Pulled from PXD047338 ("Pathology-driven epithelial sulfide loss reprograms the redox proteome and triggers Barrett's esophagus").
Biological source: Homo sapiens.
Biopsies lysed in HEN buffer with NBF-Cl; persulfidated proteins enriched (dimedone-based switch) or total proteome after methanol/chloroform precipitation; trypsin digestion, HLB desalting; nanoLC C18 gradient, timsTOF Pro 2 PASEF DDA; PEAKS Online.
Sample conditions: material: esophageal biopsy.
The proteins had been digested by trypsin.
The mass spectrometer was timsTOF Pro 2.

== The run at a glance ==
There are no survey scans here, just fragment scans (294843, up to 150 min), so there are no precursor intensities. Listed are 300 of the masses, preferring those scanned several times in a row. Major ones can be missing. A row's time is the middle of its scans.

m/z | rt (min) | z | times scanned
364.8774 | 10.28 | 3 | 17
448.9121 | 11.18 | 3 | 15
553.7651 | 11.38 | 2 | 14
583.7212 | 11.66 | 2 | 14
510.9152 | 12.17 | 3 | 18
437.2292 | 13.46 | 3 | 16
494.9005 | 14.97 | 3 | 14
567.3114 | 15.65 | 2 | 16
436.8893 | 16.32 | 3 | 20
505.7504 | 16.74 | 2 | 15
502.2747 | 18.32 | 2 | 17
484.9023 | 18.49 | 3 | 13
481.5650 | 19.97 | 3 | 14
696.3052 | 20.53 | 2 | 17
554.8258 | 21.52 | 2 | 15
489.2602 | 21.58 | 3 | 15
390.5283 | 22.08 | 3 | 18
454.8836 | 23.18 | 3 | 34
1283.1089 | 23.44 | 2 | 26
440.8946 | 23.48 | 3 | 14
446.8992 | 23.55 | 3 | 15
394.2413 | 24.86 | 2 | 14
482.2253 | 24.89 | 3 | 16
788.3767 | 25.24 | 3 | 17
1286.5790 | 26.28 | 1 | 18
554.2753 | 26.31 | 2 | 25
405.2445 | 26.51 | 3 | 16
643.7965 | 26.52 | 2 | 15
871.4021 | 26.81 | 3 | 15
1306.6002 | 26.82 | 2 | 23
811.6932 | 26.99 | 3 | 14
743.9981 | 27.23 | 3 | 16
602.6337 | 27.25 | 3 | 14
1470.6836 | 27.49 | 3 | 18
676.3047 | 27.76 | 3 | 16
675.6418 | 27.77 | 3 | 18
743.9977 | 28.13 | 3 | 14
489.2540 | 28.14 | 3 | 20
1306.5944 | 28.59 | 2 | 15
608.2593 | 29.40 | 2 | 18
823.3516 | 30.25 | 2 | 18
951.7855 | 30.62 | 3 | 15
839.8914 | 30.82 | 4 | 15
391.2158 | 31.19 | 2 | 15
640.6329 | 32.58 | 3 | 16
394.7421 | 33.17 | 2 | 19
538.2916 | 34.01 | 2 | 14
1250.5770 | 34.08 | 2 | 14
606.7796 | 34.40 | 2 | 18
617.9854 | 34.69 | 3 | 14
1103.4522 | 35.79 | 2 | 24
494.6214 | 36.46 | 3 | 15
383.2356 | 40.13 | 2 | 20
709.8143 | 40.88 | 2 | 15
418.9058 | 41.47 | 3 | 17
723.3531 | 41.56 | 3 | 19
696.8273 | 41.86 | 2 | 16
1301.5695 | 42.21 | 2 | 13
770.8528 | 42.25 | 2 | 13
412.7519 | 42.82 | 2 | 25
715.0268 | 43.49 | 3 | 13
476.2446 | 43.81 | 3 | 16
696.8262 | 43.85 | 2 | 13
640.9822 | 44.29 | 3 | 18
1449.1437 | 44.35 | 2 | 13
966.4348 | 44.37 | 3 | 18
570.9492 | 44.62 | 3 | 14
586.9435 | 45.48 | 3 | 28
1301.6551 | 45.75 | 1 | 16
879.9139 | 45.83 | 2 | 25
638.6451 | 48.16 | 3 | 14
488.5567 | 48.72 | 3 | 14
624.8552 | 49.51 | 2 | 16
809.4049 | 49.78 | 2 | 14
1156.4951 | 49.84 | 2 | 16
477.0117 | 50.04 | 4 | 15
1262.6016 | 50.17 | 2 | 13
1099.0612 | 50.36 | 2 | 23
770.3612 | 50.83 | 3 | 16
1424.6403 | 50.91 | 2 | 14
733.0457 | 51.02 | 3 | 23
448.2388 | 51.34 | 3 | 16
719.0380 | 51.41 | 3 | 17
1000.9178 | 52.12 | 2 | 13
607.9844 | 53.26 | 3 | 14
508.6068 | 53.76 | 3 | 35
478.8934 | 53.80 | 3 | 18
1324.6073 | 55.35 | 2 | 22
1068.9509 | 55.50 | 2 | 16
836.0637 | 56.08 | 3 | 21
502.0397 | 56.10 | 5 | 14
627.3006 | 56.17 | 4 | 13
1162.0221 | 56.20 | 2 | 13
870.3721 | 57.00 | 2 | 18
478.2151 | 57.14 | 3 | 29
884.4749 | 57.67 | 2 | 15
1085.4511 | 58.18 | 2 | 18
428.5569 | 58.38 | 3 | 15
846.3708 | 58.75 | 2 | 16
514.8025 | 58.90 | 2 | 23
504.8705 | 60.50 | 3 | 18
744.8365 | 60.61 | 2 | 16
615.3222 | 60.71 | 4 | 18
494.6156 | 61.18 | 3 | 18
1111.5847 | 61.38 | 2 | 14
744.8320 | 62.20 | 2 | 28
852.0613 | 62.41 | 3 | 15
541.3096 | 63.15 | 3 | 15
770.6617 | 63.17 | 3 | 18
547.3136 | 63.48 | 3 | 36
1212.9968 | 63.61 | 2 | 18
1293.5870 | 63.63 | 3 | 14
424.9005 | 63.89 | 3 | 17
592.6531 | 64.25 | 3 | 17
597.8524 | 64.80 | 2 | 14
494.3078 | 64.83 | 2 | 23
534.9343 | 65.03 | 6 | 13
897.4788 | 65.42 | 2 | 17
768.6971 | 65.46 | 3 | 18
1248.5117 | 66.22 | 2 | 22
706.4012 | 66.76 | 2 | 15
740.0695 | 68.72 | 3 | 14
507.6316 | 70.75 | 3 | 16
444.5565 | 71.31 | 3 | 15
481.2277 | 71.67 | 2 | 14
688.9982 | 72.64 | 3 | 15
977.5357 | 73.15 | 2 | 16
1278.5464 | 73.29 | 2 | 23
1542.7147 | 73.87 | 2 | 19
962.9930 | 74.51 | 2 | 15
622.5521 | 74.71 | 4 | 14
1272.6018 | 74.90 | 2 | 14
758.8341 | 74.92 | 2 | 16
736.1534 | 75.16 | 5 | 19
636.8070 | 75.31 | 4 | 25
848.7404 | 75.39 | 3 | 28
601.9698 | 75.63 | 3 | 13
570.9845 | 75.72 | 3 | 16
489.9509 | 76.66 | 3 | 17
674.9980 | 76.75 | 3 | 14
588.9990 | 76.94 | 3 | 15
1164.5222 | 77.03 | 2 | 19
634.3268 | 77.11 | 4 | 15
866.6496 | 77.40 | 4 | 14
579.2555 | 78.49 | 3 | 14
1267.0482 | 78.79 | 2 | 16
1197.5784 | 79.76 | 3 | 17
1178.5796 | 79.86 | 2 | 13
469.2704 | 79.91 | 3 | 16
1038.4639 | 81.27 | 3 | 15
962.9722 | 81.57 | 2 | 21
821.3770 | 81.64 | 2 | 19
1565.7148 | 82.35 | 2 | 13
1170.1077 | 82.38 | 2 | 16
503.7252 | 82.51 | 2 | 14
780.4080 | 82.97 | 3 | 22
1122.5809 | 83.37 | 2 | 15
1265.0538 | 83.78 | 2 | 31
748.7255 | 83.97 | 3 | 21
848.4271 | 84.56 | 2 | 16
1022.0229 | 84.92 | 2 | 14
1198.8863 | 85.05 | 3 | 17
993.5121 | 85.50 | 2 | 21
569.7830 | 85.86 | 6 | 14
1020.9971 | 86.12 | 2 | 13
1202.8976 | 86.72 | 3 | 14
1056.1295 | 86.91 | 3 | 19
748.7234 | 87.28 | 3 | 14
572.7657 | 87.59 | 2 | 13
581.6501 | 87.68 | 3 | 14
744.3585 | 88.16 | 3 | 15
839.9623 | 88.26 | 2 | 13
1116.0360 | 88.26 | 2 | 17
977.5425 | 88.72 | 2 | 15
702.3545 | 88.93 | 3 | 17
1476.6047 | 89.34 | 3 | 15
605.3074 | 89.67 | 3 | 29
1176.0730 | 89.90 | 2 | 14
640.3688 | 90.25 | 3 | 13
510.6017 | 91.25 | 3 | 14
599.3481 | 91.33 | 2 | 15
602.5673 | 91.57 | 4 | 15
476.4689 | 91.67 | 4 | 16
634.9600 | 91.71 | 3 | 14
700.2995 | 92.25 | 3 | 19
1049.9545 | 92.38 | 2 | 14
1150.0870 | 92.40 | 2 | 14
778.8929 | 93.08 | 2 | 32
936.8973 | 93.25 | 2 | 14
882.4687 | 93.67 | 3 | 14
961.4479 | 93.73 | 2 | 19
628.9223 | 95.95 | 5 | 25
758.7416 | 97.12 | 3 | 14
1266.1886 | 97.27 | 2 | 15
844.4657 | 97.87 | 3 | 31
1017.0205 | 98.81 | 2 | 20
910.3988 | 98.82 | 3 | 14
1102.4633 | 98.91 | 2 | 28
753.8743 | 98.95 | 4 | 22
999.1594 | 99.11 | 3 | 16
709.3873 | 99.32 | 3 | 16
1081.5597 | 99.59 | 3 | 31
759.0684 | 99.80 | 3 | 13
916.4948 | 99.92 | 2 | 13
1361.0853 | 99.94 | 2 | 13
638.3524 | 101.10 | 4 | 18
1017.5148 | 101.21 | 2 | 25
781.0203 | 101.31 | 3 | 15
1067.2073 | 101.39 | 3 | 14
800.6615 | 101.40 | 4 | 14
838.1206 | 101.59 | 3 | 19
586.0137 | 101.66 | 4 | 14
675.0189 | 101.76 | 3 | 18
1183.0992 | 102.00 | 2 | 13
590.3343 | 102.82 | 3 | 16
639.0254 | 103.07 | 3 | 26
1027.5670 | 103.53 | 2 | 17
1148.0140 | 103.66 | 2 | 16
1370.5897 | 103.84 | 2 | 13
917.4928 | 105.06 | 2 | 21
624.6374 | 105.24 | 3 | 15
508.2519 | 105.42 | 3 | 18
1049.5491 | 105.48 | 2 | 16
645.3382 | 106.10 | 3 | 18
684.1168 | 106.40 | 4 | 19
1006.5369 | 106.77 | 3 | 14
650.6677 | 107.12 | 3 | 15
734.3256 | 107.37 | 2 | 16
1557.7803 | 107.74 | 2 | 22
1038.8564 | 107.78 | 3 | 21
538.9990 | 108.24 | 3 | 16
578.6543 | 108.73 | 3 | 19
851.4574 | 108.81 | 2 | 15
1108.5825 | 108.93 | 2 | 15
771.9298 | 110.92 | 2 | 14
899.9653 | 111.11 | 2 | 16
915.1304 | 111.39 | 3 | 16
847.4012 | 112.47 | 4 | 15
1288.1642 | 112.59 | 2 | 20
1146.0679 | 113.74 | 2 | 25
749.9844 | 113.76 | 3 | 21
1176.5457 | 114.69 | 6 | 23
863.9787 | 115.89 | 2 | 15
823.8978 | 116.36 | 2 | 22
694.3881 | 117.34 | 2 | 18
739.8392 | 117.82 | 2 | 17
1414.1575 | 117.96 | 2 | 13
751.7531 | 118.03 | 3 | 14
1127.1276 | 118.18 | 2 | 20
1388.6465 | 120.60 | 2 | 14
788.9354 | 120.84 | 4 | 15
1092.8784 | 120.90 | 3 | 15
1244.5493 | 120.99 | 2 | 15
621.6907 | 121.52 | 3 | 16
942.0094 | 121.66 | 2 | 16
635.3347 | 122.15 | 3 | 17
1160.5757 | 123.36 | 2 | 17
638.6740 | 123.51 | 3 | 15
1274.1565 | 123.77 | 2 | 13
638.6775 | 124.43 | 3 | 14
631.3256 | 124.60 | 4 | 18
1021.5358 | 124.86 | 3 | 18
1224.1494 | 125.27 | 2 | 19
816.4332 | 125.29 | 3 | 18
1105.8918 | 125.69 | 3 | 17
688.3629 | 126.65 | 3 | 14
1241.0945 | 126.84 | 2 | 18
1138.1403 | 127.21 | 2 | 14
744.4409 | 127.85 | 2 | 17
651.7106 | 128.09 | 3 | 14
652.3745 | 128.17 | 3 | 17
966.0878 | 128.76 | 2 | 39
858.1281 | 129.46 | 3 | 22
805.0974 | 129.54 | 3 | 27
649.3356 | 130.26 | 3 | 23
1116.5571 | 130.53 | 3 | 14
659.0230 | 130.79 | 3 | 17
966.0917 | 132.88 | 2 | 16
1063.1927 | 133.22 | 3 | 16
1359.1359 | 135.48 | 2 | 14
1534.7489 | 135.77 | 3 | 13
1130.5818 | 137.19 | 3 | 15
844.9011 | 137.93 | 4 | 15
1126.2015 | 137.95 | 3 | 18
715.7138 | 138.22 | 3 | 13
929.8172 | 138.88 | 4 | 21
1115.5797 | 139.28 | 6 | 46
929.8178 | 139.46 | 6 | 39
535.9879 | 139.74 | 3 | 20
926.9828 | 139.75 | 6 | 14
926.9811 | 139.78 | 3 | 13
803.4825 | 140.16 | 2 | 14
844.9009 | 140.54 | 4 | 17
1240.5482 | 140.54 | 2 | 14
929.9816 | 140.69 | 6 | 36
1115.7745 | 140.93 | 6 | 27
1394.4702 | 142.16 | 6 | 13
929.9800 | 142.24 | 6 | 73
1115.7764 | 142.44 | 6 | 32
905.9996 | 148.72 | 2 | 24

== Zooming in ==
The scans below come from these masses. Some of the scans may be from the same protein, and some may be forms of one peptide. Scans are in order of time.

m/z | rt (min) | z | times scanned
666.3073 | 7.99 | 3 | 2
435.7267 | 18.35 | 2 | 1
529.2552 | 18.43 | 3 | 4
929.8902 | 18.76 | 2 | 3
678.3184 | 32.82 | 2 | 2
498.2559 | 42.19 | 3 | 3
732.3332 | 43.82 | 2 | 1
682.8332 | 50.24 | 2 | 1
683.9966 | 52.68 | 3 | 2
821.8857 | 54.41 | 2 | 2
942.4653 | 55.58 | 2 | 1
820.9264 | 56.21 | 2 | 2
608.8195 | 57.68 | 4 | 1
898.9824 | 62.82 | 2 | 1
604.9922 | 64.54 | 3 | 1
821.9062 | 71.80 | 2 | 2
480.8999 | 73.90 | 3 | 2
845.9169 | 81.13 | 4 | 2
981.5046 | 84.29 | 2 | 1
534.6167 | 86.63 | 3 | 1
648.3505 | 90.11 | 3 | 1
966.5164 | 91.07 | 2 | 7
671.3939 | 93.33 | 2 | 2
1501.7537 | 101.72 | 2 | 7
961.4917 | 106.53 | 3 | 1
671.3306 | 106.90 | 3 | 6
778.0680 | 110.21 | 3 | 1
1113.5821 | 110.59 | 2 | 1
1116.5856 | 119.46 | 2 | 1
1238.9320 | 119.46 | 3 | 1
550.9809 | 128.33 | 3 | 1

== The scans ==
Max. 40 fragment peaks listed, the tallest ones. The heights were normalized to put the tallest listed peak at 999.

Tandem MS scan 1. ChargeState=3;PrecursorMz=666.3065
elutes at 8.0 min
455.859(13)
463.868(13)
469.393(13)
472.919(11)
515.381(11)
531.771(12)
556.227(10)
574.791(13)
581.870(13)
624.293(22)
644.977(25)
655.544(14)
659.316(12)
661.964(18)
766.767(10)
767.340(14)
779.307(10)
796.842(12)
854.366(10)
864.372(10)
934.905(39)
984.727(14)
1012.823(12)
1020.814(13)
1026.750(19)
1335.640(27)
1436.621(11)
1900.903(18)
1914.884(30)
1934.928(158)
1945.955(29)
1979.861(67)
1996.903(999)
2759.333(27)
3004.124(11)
Peptide: KPDREEIQM(+15.99)SNM(+15.99)GSNTK
Match probability: 60%
Runners-up: none in contention
Protein: Catenin delta-1 (CTNND1, O60716), if the peptide is right
Peak assignments: 1996.903 p+, 934.905 y16++, 644.977 p-CH4SO+++, 767.340 y7+, 854.366 y8+, 556.227 y10-H2O++

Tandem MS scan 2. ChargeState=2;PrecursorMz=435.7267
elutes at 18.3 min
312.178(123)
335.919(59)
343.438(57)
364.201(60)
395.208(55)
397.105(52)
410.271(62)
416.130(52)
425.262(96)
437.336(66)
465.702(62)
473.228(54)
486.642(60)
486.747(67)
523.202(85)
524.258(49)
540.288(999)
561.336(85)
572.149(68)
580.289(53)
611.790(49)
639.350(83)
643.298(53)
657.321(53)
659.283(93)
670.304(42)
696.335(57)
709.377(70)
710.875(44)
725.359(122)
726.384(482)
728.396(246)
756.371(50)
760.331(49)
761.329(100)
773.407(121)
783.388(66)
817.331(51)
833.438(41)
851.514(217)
Peptide: GSSVDLHR
Match probability: 99%
Runners-up: none in contention
Protein: Catenin delta-1 (CTNND1, O60716)
Peak assignments: 540.288 y4+, 726.384 y6+, 312.178 y2+, 425.262 y3+, 639.350 y5+, 696.335 b7+

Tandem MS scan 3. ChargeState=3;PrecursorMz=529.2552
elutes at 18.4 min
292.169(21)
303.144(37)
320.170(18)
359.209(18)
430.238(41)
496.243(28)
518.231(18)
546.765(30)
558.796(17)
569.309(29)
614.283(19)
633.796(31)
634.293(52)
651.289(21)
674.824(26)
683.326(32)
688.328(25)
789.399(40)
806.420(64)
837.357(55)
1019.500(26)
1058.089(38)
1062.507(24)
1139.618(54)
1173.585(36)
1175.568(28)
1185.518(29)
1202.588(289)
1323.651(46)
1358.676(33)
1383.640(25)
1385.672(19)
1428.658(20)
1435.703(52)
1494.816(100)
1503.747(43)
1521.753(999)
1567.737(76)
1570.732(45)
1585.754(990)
Peptide: YRPSM(+15.99)EGYRAPSR
Match probability: 90%
Runners-up: none in contention
Protein: Catenin delta-1 (CTNND1, O60716)
Peak assignments: 1585.754 p+, 1202.588 y11-CH4SO+, 806.420 y7+, 837.357 b7+, 430.238 y4+, 789.399 y7-NH3+, 303.144 b2-NH3+, 633.796 y11++, 569.309 y5-NH3+, 651.289 b5+, 614.283 b10++, 359.209 y3+, 320.170 b2+

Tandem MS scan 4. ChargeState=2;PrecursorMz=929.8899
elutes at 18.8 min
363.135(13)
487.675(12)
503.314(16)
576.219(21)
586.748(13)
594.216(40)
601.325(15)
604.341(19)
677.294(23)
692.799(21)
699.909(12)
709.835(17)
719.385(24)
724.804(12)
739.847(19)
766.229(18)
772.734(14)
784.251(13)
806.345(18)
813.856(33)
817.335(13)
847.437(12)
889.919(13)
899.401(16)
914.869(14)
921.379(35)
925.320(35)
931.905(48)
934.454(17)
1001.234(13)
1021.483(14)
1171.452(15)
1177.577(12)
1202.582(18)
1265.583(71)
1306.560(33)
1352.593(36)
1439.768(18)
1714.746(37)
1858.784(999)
Peptide: SGSM(+15.99)QSPM(+15.99)SSQDTSQLR
Match probability: 90%
Runners-up: none in contention
Protein: von Willebrand factor A domain-containing protein 5A (VWA5A, O00534)
Peak assignments: 1858.784 p+, 1265.583 y11+, 594.216 b6+, 1714.746 y15+, 1352.593 y12+, 921.379 p-NH3++, 576.219 b6-H2O+, 604.341 y5+, 934.454 y8+, 1021.483 y9+, 847.437 y7+

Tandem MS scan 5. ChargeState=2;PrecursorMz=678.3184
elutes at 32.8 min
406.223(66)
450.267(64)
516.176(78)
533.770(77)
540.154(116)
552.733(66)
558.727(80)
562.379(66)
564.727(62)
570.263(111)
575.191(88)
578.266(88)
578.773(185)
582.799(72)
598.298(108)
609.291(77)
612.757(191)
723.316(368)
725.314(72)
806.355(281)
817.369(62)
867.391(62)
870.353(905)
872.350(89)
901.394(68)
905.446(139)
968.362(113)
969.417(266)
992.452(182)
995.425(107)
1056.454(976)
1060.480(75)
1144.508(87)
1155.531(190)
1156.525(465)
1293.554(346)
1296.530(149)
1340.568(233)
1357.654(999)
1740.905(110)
Peptide: SIVSVM(+15.99)DSDTTGK
Match probability: 99%
Runners-up: none in contention
Protein: Calpain small subunit 2 (CAPNS2, Q96L46)
Peak assignments: 1056.454 y10+, 870.353 y8+, 723.316 y7+, 806.355 y8-CH4SO+, 969.417 y9+, 1155.531 y11+, 992.452 y10-CH4SO+, 578.266 y11++, 817.369 b8-H2O+

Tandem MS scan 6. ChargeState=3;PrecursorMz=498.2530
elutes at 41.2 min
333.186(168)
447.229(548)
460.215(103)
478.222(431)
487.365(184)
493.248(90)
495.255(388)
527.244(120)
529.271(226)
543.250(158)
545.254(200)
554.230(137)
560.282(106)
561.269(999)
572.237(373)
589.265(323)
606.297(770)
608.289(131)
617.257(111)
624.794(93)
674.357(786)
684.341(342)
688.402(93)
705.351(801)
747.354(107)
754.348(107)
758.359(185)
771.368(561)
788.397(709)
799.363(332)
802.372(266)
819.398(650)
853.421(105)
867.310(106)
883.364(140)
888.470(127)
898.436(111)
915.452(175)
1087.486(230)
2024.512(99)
Peptide: KSDFQVNLNNASR
Match probability: 99%
Runners-up: none in contention
Protein: Catenin delta-1 (CTNND1, O60716)
Peak assignments: 561.269 y5+, 705.351 b6+, 674.357 y6+, 606.297 b5+, 788.397 y7+, 819.398 b7+, 771.368 y7-NH3+, 447.229 y4+, 478.222 b4+, 589.265 b5-NH3+, 802.372 b7-NH3+, 915.452 b8-NH3+, 333.186 y3+, 543.250 y5-H2O+, 460.215 b4-H2O+

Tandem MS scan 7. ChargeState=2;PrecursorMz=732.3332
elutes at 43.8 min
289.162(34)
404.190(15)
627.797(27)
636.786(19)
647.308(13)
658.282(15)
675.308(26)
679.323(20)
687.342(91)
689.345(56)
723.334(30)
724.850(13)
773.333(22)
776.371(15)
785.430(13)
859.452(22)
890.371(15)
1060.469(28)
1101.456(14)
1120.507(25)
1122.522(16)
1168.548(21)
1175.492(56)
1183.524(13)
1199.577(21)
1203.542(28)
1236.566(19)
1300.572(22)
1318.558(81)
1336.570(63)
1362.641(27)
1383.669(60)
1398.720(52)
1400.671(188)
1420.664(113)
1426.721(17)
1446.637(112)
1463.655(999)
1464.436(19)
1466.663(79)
Peptide: YYTVFDRDN(+0.98)NR
Match probability: 55%
Runners-up: none in contention
Protein: Cathepsin D (CTSD, P07339), if the peptide is right
Peak assignments: 1463.655 p+, 1175.492 b9+, 289.162 y2+, 723.334 p-H2O++, 1060.469 b8+, 675.308 y5+, 1120.507 y9-NH3+, 1300.572 y10+, 658.282 y5-NH3+, 404.190 y3+

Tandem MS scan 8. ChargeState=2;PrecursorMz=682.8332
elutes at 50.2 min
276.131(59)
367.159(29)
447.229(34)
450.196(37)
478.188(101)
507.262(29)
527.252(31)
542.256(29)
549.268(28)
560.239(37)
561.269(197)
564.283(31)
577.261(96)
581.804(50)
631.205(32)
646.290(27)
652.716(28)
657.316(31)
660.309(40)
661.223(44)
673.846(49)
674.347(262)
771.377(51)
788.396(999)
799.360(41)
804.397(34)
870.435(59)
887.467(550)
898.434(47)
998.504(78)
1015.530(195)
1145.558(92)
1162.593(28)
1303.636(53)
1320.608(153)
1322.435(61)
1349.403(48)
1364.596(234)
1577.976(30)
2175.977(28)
Against scan 6, this peptide measures about 128.09 Da lighter. Recurring here: that scan's y4+, y5+, y6+ and y7+. Moved by the same mass: scan 6's b6+ to 577.261 (b5+ here).
Peptide: SDFQVNLNNASR
Match probability: 99%
Runners-up: none in contention
Protein: Catenin delta-1 (CTNND1, O60716)
Peak assignments: 788.396 y7+, 887.467 y8+, 674.347 y6+, 561.269 y5+, 1015.530 y9+, 478.188 b4+, 577.261 b5+, 1145.558 y10-NH3+, 998.504 y9-NH3+, 870.435 y8-NH3+, 276.131 internal FQ, 771.377 y7-NH3+, 581.804 y10++, 560.239 b5-NH3+, 450.196 a4+, 447.229 y4+, 804.397 b7+, 1162.593 y10+, 549.268 a5+

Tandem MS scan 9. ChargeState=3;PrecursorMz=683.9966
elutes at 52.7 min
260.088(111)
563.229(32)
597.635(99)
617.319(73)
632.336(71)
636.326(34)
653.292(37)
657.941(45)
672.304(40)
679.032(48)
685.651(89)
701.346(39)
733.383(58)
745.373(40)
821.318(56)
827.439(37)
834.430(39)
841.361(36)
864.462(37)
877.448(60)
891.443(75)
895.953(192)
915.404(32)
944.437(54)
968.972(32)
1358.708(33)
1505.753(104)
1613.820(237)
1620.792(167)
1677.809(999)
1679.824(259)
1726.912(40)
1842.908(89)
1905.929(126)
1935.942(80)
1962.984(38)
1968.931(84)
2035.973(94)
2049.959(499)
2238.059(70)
Peptide: SGDLGDM(+15.99)EPLKGTTPLM(+15.99)QK
Match probability: 99%
Runners-up: none in contention
Protein: a variant or close relative of Catenin delta-1 (CTNND1, O60716)
Peak assignments: 1677.809 y15+, 2049.959 p+, 895.953 y16++, 1620.792 y14+, 1905.929 y17+, 260.088 b3+, 1505.753 y13+, 597.635 y16+++, 891.443 y8+, 632.336 y5+, 733.383 y6+, 944.437 y17-H2O++, 834.430 y7+, 1962.984 y18+, 1358.708 y12+

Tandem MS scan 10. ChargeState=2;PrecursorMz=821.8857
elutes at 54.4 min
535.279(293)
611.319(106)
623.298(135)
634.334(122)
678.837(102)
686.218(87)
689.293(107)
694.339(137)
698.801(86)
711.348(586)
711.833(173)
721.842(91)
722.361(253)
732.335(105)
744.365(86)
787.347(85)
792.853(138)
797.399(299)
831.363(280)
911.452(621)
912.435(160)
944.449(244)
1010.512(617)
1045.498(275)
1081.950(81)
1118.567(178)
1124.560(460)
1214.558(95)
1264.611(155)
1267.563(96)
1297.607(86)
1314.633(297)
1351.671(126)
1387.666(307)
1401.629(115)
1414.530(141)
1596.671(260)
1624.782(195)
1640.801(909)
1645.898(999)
Peptide: AEQW(+3.99)NVNYVETSAK
Match probability: 90%
Runners-up: none in contention
Protein: Ras-related protein Ral-A (RALA, P11233)
Peak assignments: 911.452 y8+, 1010.512 y9+, 1124.560 y10+, 797.399 y7+, 1314.633 y11+, 535.279 y5+, 634.334 y6+, 732.335 b6+, 721.842 y12++, 1297.607 y11-NH3+

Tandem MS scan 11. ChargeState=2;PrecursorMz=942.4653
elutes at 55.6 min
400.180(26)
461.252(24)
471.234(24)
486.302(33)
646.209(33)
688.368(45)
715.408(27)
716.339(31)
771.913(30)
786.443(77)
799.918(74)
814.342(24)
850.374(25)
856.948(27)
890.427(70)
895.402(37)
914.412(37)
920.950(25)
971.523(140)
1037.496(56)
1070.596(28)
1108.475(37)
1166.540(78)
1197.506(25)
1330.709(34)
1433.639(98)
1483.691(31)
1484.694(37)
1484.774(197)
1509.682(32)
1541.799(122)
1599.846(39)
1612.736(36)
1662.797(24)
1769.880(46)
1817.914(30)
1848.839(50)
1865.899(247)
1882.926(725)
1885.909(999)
Peptide: NGNGGPGPYVGQAGTATLPR
Match probability: 99%
Runners-up: none in contention
Protein: Catenin delta-1 (CTNND1, O60716)
Peak assignments: 1484.774 y15+, 971.523 y10+, 1541.799 y16+, 786.443 y8+, 799.918 y17++, 1769.880 y19+, 895.402 b10-H2O+, 1330.709 y13+, 486.302 y4+, 1070.596 y11+, 856.948 y18++, 715.408 y7+, 814.342 b9+
Probable second peptide in the scan: NGVQAM(+15.99)VEFDSVQSAQR, charge 2, m/z 941.44; its peaks: 688.368 y6+, 716.339 b7+, 890.427 y8+, 1037.496 y9+, 1166.540 y10+

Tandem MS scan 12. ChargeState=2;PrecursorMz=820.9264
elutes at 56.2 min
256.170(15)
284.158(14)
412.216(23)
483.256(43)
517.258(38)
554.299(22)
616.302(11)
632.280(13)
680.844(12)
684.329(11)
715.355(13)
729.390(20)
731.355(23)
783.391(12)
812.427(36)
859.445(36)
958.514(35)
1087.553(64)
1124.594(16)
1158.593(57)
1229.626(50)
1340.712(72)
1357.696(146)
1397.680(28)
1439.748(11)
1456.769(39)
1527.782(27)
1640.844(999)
Peptide: (+42.01)-AAVQAAEVKVDGSEPK
Match probability: 99%
Runners-up: none in contention
Protein: Lysine--tRNA ligase (KARS1, Q15046)
Peak assignments: 1640.844 p+, 1357.696 y13+, 1087.553 y10+, 1158.593 y11+, 1229.626 y12+, 483.256 b5+, 1456.769 y14+, 517.258 y5+, 859.445 y8+, 958.514 y9+, 1397.680 b14+, 1527.782 y15+, 412.216 b4+, 731.355 y7+, 1124.594 b11+, 284.158 b3+, 632.280 y6+

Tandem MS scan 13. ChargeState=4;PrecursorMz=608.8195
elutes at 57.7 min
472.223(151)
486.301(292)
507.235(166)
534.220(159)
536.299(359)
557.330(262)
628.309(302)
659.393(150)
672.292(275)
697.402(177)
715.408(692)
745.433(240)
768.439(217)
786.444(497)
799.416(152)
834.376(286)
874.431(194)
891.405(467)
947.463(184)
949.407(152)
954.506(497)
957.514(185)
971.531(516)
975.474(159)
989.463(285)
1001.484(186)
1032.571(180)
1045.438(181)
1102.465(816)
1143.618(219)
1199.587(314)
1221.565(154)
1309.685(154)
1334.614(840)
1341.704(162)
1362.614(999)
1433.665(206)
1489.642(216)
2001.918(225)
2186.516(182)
Peptide: DFRKNGNGGPGPYVGQAGTATLPR picked at isotope +2
Match probability: 35%
Runners-up: DFRKN(+0.98)GNGGPGPYVGQAGTATLPR picked at isotope +1 (prob. 10%); DFRKNGN(+0.98)GGPGPYVGQAGTATLPR picked at isotope +1 (prob. 10%)
A deamidated peptide is hard to tell from a heavier isotope of the unmodified one.
Protein: Catenin delta-1 (CTNND1, O60716), if the peptide is right
Peak assignments, assuming the first: 715.408 y7+, 971.531 y10+, 786.444 y8+, 954.506 y10-NH3+, 486.301 y4+, 768.439 y8-H2O+, 697.402 y7-H2O+

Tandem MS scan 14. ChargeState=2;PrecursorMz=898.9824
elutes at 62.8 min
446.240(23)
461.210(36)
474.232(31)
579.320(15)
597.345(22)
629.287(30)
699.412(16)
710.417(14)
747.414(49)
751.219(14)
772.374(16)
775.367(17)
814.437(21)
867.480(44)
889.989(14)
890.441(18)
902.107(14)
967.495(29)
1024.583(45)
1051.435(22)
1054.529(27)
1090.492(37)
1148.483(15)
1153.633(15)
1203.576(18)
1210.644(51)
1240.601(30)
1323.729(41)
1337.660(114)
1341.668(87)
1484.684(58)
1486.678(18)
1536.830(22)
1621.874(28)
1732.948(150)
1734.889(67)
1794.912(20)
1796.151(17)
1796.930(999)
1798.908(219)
Peptide: IM(+15.99)NVIGEPIDERGPIK
Match probability: 90%
Runners-up: none in contention
Protein: ATP synthase F(1) complex subunit beta, mitochondrial (ATP5F1B, P06576)
Peak assignments: 1210.644 y11+, 1024.583 y9+, 1323.729 y12+, 474.232 b4+, 446.240 a4+, 1536.830 y14+, 814.437 y7+, 699.412 y6+, 1153.633 y10+, 889.989 p-H2O++
Probable second peptide in the scan: LAEM(+15.99)PADSGYPAYLGAR, charge 2, m/z 899.42; its peaks: 579.320 y5+, 747.414 y7+, 967.495 y9+, 1051.435 b10+, 1054.529 y10+, 1240.601 y12+, 1484.684 y14+

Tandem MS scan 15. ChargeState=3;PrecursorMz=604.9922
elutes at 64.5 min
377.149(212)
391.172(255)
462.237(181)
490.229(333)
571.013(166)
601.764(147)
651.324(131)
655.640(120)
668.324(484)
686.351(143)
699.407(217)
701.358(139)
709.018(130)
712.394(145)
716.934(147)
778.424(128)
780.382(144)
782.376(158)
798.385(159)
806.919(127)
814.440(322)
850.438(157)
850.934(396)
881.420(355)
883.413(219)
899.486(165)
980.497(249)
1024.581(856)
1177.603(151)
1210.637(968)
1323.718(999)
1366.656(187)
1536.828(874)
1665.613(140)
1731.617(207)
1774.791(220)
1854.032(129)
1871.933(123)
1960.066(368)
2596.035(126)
Compared with scan 14, this peptide measures about 16.00 Da heavier. Shared peaks include scan 14's y6+, y7+, y9+, y11+, y12+ and y14+. Shifted by that mass: scan 14's b4+ to 490.229.
Peptide: IM(+31.99)NVIGEPIDERGPIK
Match probability: 85%
Runners-up: none in contention
Protein: ATP synthase F(1) complex subunit beta, mitochondrial (ATP5F1B, P06576)
Peak assignments: 1323.718 y12+, 1210.637 y11+, 1536.828 y14+, 1024.581 y9+, 490.229 b4+, 814.440 y7+, 391.172 b3+, 699.407 y6+, 377.149 internal M(+31.99)NV, 462.237 a4+, 850.438 y15++

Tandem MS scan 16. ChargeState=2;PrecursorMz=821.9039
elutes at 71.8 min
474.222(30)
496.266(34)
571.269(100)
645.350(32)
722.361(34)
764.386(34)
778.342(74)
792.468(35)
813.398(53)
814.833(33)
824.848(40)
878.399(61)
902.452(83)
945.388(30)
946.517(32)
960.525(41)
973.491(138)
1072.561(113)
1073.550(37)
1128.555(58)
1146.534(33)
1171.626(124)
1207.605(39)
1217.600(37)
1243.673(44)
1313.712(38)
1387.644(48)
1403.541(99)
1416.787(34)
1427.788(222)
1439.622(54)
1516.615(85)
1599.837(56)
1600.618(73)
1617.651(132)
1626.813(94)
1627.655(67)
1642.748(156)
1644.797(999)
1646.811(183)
Peptide: AEEAAVVAEQEDLLR
Match probability: 90%
Runners-up: none in contention
Protein: Golgin subfamily A member 1 (GOLGA1, Q92805)
Peak assignments: 973.491 y8+, 1171.626 y10+, 1072.561 y9+, 571.269 b6+, 902.452 y7+, 813.398 p-NH3++, 1313.712 y12+, 645.350 y5+

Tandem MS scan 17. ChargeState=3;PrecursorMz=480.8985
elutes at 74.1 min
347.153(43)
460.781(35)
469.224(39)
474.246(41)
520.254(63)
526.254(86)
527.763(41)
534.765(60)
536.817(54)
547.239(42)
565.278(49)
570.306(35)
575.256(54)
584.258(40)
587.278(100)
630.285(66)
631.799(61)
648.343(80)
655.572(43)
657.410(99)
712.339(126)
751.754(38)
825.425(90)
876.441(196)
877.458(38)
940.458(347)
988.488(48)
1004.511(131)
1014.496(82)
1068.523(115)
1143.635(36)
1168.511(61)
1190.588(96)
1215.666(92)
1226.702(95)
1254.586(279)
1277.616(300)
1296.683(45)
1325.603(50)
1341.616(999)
Peptide: VSWQDLKDFM(+15.99)R
Match probability: 99%
Runners-up: none in contention
Protein: Serine/arginine-rich splicing factor 5 (SRSF5, Q13243)
Peak assignments: 1341.616 y10+, 940.458 y7+, 1254.586 y9+, 712.339 y5+, 1068.523 y8+, 825.425 y6+, 526.254 y8-NH3++, 520.254 y4-CH4SO+, 534.765 y8++, 584.258 y4+, 469.224 y3+

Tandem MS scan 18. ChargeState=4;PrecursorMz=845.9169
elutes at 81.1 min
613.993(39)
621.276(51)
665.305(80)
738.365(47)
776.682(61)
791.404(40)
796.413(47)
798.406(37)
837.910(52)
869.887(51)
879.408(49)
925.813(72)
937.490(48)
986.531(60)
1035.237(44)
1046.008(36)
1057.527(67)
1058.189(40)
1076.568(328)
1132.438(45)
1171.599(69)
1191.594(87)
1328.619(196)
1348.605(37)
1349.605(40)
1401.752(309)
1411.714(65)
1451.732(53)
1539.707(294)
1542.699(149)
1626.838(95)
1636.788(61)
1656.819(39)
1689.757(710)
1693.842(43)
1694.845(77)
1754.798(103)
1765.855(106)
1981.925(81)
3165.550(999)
Peptide: SQPMM(+31.99)PVSRPM(+15.99)GPVPNPQPIDPASLEEFKR
Match probability: 15%
Runners-up: SQPM(+31.99)M(+15.99)PVSRPMGPVPNPQPIDPASLEEFKR (prob. 10%); SQPM(+31.99)MPVSRPM(+15.99)GPVPNPQPIDPASLEEFKR (prob. 10%)
Positional isomers that this scan does not fully resolve.
Protein: Plasmalemma vesicle-associated protein (PLVAP, Q9BX97), if the peptide is right
Peak assignments, assuming the first: 3165.550 y28+, 1076.568 y9+, 1401.752 y12+, 1539.707 b28++, 1328.619 b25-NH3++, 1754.798 b16+, 1626.838 y14+, 1191.594 y10+

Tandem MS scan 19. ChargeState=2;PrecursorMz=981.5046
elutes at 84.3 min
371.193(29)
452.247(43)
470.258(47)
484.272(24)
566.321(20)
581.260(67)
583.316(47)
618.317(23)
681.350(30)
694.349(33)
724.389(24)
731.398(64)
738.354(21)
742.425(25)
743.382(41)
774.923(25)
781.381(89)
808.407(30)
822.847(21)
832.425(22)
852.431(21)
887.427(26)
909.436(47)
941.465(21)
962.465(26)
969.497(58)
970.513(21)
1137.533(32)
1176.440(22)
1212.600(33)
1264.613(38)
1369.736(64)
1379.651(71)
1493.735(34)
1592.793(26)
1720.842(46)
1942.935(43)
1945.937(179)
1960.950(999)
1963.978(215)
Peptide: ELQVLDGANIQSIM(+15.99)ASEK
Match probability: 90%
Runners-up: none in contention
Protein: Exocyst complex component 1 (EXOC1, Q9NV70)
Peak assignments: 781.381 y7+, 1379.651 y13+, 581.260 y5+, 470.258 b4+, 909.436 y8+, 452.247 b4-H2O+, 1264.613 y12+, 694.349 y6+, 681.350 b6-NH3+, 808.407 b8-H2O+, 371.193 b3+, 738.354 b7-NH3+, 566.321 b5-NH3+

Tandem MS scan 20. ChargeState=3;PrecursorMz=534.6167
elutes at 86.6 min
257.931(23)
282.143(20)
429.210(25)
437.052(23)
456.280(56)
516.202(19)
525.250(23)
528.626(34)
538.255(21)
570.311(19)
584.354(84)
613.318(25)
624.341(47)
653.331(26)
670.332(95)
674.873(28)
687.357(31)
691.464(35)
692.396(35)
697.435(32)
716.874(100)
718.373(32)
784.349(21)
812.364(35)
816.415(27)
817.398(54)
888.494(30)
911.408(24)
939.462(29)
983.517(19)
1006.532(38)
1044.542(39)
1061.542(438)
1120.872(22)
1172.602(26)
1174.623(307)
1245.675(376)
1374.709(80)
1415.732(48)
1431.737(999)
Peptide: GLGEALGGLFGGGGQRR
Match probability: 90%
Runners-up: none in contention
Protein: Calpain small subunit 2 (CAPNS2, Q96L46)
Peak assignments: 1431.737 y15+, 1061.542 y11+, 1245.675 y13+, 1174.623 y12+, 670.332 y7-NH3+, 1374.709 y14+, 817.398 y8-NH3+, 1044.542 y11-NH3+, 528.626 p-H2O+++, 687.357 y7+, 613.318 y6-NH3+

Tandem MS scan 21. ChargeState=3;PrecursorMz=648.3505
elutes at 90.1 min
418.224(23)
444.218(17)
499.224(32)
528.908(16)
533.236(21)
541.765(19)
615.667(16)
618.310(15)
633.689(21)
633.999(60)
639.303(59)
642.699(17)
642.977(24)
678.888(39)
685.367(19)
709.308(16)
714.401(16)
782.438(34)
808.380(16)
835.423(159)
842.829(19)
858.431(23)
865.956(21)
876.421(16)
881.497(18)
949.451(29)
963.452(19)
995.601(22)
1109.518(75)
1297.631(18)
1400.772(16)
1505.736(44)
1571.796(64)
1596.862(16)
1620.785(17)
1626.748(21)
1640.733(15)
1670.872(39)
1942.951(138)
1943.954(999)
Peptide: VLDSGAPIKIPVGPETLGR + an aluminium ion in place of three protons (+23.958 Da) (site open)
Match probability: 20%
Runners-up: QSAKKPLELMFVYNFK (prob. 10%)
Another sequence also explains some of the peaks.
Protein: ATP synthase F(1) complex subunit beta, mitochondrial (ATP5F1B, P06576), if the peptide is right
Peak assignments, assuming the first: 949.451 y9+, 865.956 y17++, 881.497 b9+, 1400.772 y13+

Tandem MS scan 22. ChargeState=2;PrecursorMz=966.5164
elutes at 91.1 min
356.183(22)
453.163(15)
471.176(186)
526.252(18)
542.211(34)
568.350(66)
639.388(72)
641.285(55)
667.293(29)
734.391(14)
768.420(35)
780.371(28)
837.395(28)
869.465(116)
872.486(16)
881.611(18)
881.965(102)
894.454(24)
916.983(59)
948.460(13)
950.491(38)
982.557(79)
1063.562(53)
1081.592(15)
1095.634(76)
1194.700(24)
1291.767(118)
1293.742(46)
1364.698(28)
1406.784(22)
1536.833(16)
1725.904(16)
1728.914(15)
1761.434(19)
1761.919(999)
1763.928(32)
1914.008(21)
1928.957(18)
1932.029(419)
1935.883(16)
Peptide: WS(+79.97)KILELLRHMVAQK
Match probability: 30%
Runners-up: none in contention
Protein: Small ribosomal subunit protein mS39 (PTCD3, Q96EY7), if the peptide is right
Peak assignments: 1932.029 p+, 869.465 y7+, 982.557 y8+, 1095.634 y9+, 1063.562 b8+, 950.491 b7+, 837.395 b6+, 1728.914 y14-NH3+

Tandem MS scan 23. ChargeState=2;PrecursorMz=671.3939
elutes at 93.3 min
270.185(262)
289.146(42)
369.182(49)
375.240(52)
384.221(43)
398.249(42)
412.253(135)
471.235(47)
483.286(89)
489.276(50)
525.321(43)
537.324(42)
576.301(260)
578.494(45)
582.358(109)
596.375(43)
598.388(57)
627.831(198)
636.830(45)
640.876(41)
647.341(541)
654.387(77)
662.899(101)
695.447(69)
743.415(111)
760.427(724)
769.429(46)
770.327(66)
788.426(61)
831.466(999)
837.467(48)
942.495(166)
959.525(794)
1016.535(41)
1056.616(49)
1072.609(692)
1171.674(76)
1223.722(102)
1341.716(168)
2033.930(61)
Peptide: VAVLQALASTVNR
Match probability: 99%
Runners-up: none in contention
Protein: Small ribosomal subunit protein mS39 (PTCD3, Q96EY7)
Peak assignments: 831.466 y8+, 959.525 y9+, 760.427 y7+, 1072.609 y10+, 647.341 y6+, 270.185 b3+, 576.301 y5+, 942.495 y9-NH3+, 412.253 internal AVLQ, 582.358 b6+, 1171.674 y11+, 695.447 b7+, 489.276 y4+, 384.221 internal QALA

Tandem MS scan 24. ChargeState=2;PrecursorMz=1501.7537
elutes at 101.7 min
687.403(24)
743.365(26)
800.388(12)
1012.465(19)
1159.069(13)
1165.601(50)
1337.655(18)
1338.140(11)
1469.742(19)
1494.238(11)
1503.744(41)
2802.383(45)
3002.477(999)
Peptide: TVQPVAM(+15.99)GPDGLPVDASSVSNNYIQTLGR
Match probability: 90%
Runners-up: none in contention
Protein: Catenin delta-1 (CTNND1, O60716)
Peak assignments: 1165.601 y10+, 2802.383 y27+, 743.365 b7+, 687.403 y6+, 1469.742 p-CH4SO++, 1012.465 b10+, 1337.655 y26++, 800.388 b8+

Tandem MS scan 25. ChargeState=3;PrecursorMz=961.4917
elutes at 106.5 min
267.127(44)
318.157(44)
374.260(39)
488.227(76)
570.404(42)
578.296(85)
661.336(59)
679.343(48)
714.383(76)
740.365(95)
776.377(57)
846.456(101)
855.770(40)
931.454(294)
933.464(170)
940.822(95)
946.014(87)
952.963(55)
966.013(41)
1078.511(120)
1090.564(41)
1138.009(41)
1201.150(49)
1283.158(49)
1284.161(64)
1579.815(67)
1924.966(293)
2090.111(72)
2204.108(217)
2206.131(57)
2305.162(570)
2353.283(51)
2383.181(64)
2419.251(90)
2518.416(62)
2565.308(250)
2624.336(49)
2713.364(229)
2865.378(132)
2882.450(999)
Peptide: VAM(+15.99)FLTDSNNIKEVLLFPAM(+15.99)KPEDK
Match probability: 90%
Runners-up: none in contention
Protein: Lysine--tRNA ligase (KARS1, Q15046)
Peak assignments: 2882.450 p+, 2305.162 y20+, 931.454 y8+, 2565.308 y22+, 2204.108 y19+, 1078.511 y9+, 578.296 b5+, 488.227 y4+, 661.336 b6-H2O+, 1283.158 y22++, 679.343 b6+, 855.770 y22+++

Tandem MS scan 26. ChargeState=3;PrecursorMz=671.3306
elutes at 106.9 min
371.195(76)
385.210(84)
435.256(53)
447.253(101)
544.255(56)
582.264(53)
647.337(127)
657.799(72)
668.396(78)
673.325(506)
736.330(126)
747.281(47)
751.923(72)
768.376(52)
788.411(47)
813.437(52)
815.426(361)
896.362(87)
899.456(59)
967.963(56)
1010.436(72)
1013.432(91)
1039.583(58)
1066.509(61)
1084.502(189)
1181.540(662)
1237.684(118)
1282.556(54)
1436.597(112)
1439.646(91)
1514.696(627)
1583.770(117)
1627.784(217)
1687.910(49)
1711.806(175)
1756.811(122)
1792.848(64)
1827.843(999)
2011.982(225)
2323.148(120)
Peptide: AIAELGIYPAVDPLDSTSR + an aluminium ion in place of three protons (+23.958 Da) (site open)
Match probability: 40%
Runners-up: none in contention
Protein: ATP synthase F(1) complex subunit beta, mitochondrial (ATP5F1B, P06576), if the peptide is right
Peak assignments: 1827.843 y17+, 1181.540 y11+, 1514.696 y14+, 2011.982 p+, 1627.784 y15+, 1084.502 y10+, 1756.811 y16+, 1013.432 y9+, 1439.646 y13-H2O+, 896.362 y8-H2O+, 385.210 b4+, 668.396 b7+, 582.264 y11-H2O++, 813.437 b8-H2O+

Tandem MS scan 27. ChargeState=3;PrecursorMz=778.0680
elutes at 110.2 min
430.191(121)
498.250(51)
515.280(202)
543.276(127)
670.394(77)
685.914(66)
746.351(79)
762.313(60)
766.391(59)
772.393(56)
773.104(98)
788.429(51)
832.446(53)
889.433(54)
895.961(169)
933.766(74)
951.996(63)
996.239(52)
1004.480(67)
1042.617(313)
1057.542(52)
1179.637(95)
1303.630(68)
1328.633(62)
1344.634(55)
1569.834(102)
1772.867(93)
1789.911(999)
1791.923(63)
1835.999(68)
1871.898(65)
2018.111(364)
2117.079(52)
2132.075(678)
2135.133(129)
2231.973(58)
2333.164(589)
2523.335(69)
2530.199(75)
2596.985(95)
Peptide: SLDNLGYNLYHPLGSELASIR
Match probability: 90%
Runners-up: none in contention
Protein: Plasmalemma vesicle-associated protein (PLVAP, Q9BX97)
Peak assignments: 1789.911 y16+, 2132.075 y19+, 515.280 a5+, 543.276 b5+, 430.191 b4+, 1569.834 y14+, 1179.637 y11+, 1772.867 y16-NH3+, 670.394 y6-H2O+, 951.996 y17++, 772.393 p-NH3+++, 832.446 y8+, 1057.542 y19-H2O++

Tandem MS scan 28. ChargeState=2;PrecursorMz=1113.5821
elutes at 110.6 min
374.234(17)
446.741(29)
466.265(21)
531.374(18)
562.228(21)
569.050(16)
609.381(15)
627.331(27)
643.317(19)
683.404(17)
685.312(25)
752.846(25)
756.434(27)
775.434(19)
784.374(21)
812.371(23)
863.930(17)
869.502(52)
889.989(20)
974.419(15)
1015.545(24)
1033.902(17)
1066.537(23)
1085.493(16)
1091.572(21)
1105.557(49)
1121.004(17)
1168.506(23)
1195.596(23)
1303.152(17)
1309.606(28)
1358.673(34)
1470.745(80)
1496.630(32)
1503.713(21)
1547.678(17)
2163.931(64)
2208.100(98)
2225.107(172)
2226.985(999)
Peptide: LINSSQLLYQEYSDVVLNK
Match probability: 60%
Runners-up: none in contention
Protein: Rho guanine nucleotide exchange factor 5 (ARHGEF5, Q12774), if the peptide is right
Peak assignments: 1470.745 y12+, 869.502 b8+, 756.434 b7+, 1015.545 b9-NH3+, 1066.537 y9+, 374.234 y3+

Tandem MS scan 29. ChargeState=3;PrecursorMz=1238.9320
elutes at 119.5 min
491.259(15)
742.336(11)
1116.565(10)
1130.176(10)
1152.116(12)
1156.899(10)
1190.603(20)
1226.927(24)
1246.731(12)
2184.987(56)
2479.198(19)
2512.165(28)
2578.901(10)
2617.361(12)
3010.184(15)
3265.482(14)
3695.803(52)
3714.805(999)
Peptide: FTQAGSEVSALLGRIPSAVGYQPTLATDM(+31.99)GTMQER
Match probability: 20%
Runners-up: FTQAGSEVSALLGRIPSAVGYQPTLATDMGTM(+31.99)QER (prob. 15%)
Positional isomers that this scan does not fully resolve.
Protein: ATP synthase F(1) complex subunit beta, mitochondrial (ATP5F1B, P06576), if the peptide is right
Peak assignments, assuming the first: 3714.805 p+, 2184.987 y20+

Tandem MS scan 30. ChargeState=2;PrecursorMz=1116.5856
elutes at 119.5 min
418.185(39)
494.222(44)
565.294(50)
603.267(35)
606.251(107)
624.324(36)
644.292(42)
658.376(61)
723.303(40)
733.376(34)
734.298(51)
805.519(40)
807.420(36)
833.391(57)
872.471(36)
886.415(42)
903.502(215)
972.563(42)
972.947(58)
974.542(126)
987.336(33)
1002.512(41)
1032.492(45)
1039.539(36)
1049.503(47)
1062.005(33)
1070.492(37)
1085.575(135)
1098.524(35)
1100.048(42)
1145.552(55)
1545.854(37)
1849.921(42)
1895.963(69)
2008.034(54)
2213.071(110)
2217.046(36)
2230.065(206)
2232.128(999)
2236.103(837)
Peptide: LM(+15.99)QADLGGTEILAPLQNIYR
Match probability: 60%
Runners-up: none in contention
Protein: von Willebrand factor A domain-containing protein 5A (VWA5A, O00534), if the peptide is right
Peak assignments: 903.502 y7+, 974.542 y8+, 1145.552 b11+, 886.415 b9-NH3+

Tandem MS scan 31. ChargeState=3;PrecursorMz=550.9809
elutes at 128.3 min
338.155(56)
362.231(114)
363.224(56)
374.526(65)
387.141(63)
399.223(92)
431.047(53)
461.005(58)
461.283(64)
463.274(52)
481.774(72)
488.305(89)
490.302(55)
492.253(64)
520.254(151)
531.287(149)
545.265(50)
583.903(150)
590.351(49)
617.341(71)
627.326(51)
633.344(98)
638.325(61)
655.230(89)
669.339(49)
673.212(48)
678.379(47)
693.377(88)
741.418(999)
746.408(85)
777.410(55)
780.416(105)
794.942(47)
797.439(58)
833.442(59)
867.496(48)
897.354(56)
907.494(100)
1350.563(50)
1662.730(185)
Peptide: FKFLFNLPLNIER
Match probability: 90%
Runners-up: none in contention
Protein: Exocyst complex component 2 (EXOC2, Q96KP1)
Peak assignments: 741.418 y6+, 531.287 y4+, 780.416 b6-NH3+, 399.223 b6++, 797.439 b6+

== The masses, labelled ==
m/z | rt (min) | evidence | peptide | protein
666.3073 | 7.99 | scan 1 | KPDREEIQM(+15.99)SNM(+15.99)GSNTK (uncertain) | CTNND1, if the peptide is right
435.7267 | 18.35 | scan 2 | GSSVDLHR | CTNND1
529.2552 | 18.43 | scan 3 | YRPSM(+15.99)EGYRAPSR | CTNND1
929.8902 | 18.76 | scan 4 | SGSM(+15.99)QSPM(+15.99)SSQDTSQLR | VWA5A
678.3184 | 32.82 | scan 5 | SIVSVM(+15.99)DSDTTGK | CAPNS2
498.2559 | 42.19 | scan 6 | KSDFQVNLNNASR | CTNND1
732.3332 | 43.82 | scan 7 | YYTVFDRDN(+0.98)NR (uncertain) | CTSD, if the peptide is right
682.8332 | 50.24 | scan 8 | SDFQVNLNNASR | CTNND1
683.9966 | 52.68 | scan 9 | SGDLGDM(+15.99)EPLKGTTPLM(+15.99)QK | a variant or close relative of CTNND1
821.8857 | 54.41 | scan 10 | AEQW(+3.99)NVNYVETSAK | RALA
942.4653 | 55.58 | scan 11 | NGNGGPGPYVGQAGTATLPR | CTNND1
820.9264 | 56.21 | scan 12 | (+42.01)-AAVQAAEVKVDGSEPK | KARS1
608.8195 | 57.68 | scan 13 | DFRKNGNGGPGPYVGQAGTATLPR picked at isotope +2 (only a guess) | CTNND1, if the peptide is right
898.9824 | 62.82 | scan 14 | IM(+15.99)NVIGEPIDERGPIK | ATP5F1B
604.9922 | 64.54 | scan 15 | IM(+31.99)NVIGEPIDERGPIK | ATP5F1B
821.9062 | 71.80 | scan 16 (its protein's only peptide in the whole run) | AEEAAVVAEQEDLLR | GOLGA1 (rests on one peptide)
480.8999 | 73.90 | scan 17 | VSWQDLKDFM(+15.99)R | SRSF5
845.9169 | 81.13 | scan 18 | SQPMM(+31.99)PVSRPM(+15.99)GPVPNPQPIDPASLEEFKR (only a guess) | PLVAP, if the peptide is right
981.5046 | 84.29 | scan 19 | ELQVLDGANIQSIM(+15.99)ASEK | EXOC1
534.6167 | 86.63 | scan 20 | GLGEALGGLFGGGGQRR | CAPNS2
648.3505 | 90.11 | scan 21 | VLDSGAPIKIPVGPETLGR, carrying an aluminium ion in place of three protons (+23.958 Da) at an undetermined site (only a guess) | ATP5F1B, if the peptide is right
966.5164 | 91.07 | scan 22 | WS(+79.97)KILELLRHMVAQK (only a guess) | PTCD3, if the peptide is right
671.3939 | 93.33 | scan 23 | VAVLQALASTVNR | PTCD3
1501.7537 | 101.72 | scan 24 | TVQPVAM(+15.99)GPDGLPVDASSVSNNYIQTLGR | CTNND1
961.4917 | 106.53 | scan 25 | VAM(+15.99)FLTDSNNIKEVLLFPAM(+15.99)KPEDK | KARS1
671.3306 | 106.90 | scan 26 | AIAELGIYPAVDPLDSTSR + an aluminium ion in place of three protons (+23.958 Da) (site open) (only a guess) | ATP5F1B, if the peptide is right
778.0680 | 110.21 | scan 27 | SLDNLGYNLYHPLGSELASIR | PLVAP
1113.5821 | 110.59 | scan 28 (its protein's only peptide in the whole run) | LINSSQLLYQEYSDVVLNK (uncertain) | ARHGEF5, if the peptide is right (rests on one peptide)
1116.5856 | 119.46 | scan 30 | LM(+15.99)QADLGGTEILAPLQNIYR (uncertain) | VWA5A, if the peptide is right
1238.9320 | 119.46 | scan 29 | FTQAGSEVSALLGRIPSAVGYQPTLATDM(+31.99)GTMQER (only a guess) | ATP5F1B, if the peptide is right
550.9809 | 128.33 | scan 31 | FKFLFNLPLNIER | EXOC2

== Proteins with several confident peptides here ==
- Scans 2, 3, 6, 8, 9, 11 and 24: 7 peptides of Catenin delta-1 (CTNND1, O60716) or of its close relatives. Scans 1 and 13 may belong here too.
- Scans 5 and 20: 2 peptides of Calpain small subunit 2 (CAPNS2, Q96L46). These scans cover residues 14-30 and 126-138 of its 248 residues.
- Scans 12 and 25: 2 peptides of Lysine--tRNA ligase (KARS1, Q15046). These scans cover residues 2-17 and 554-578 of its 597 residues.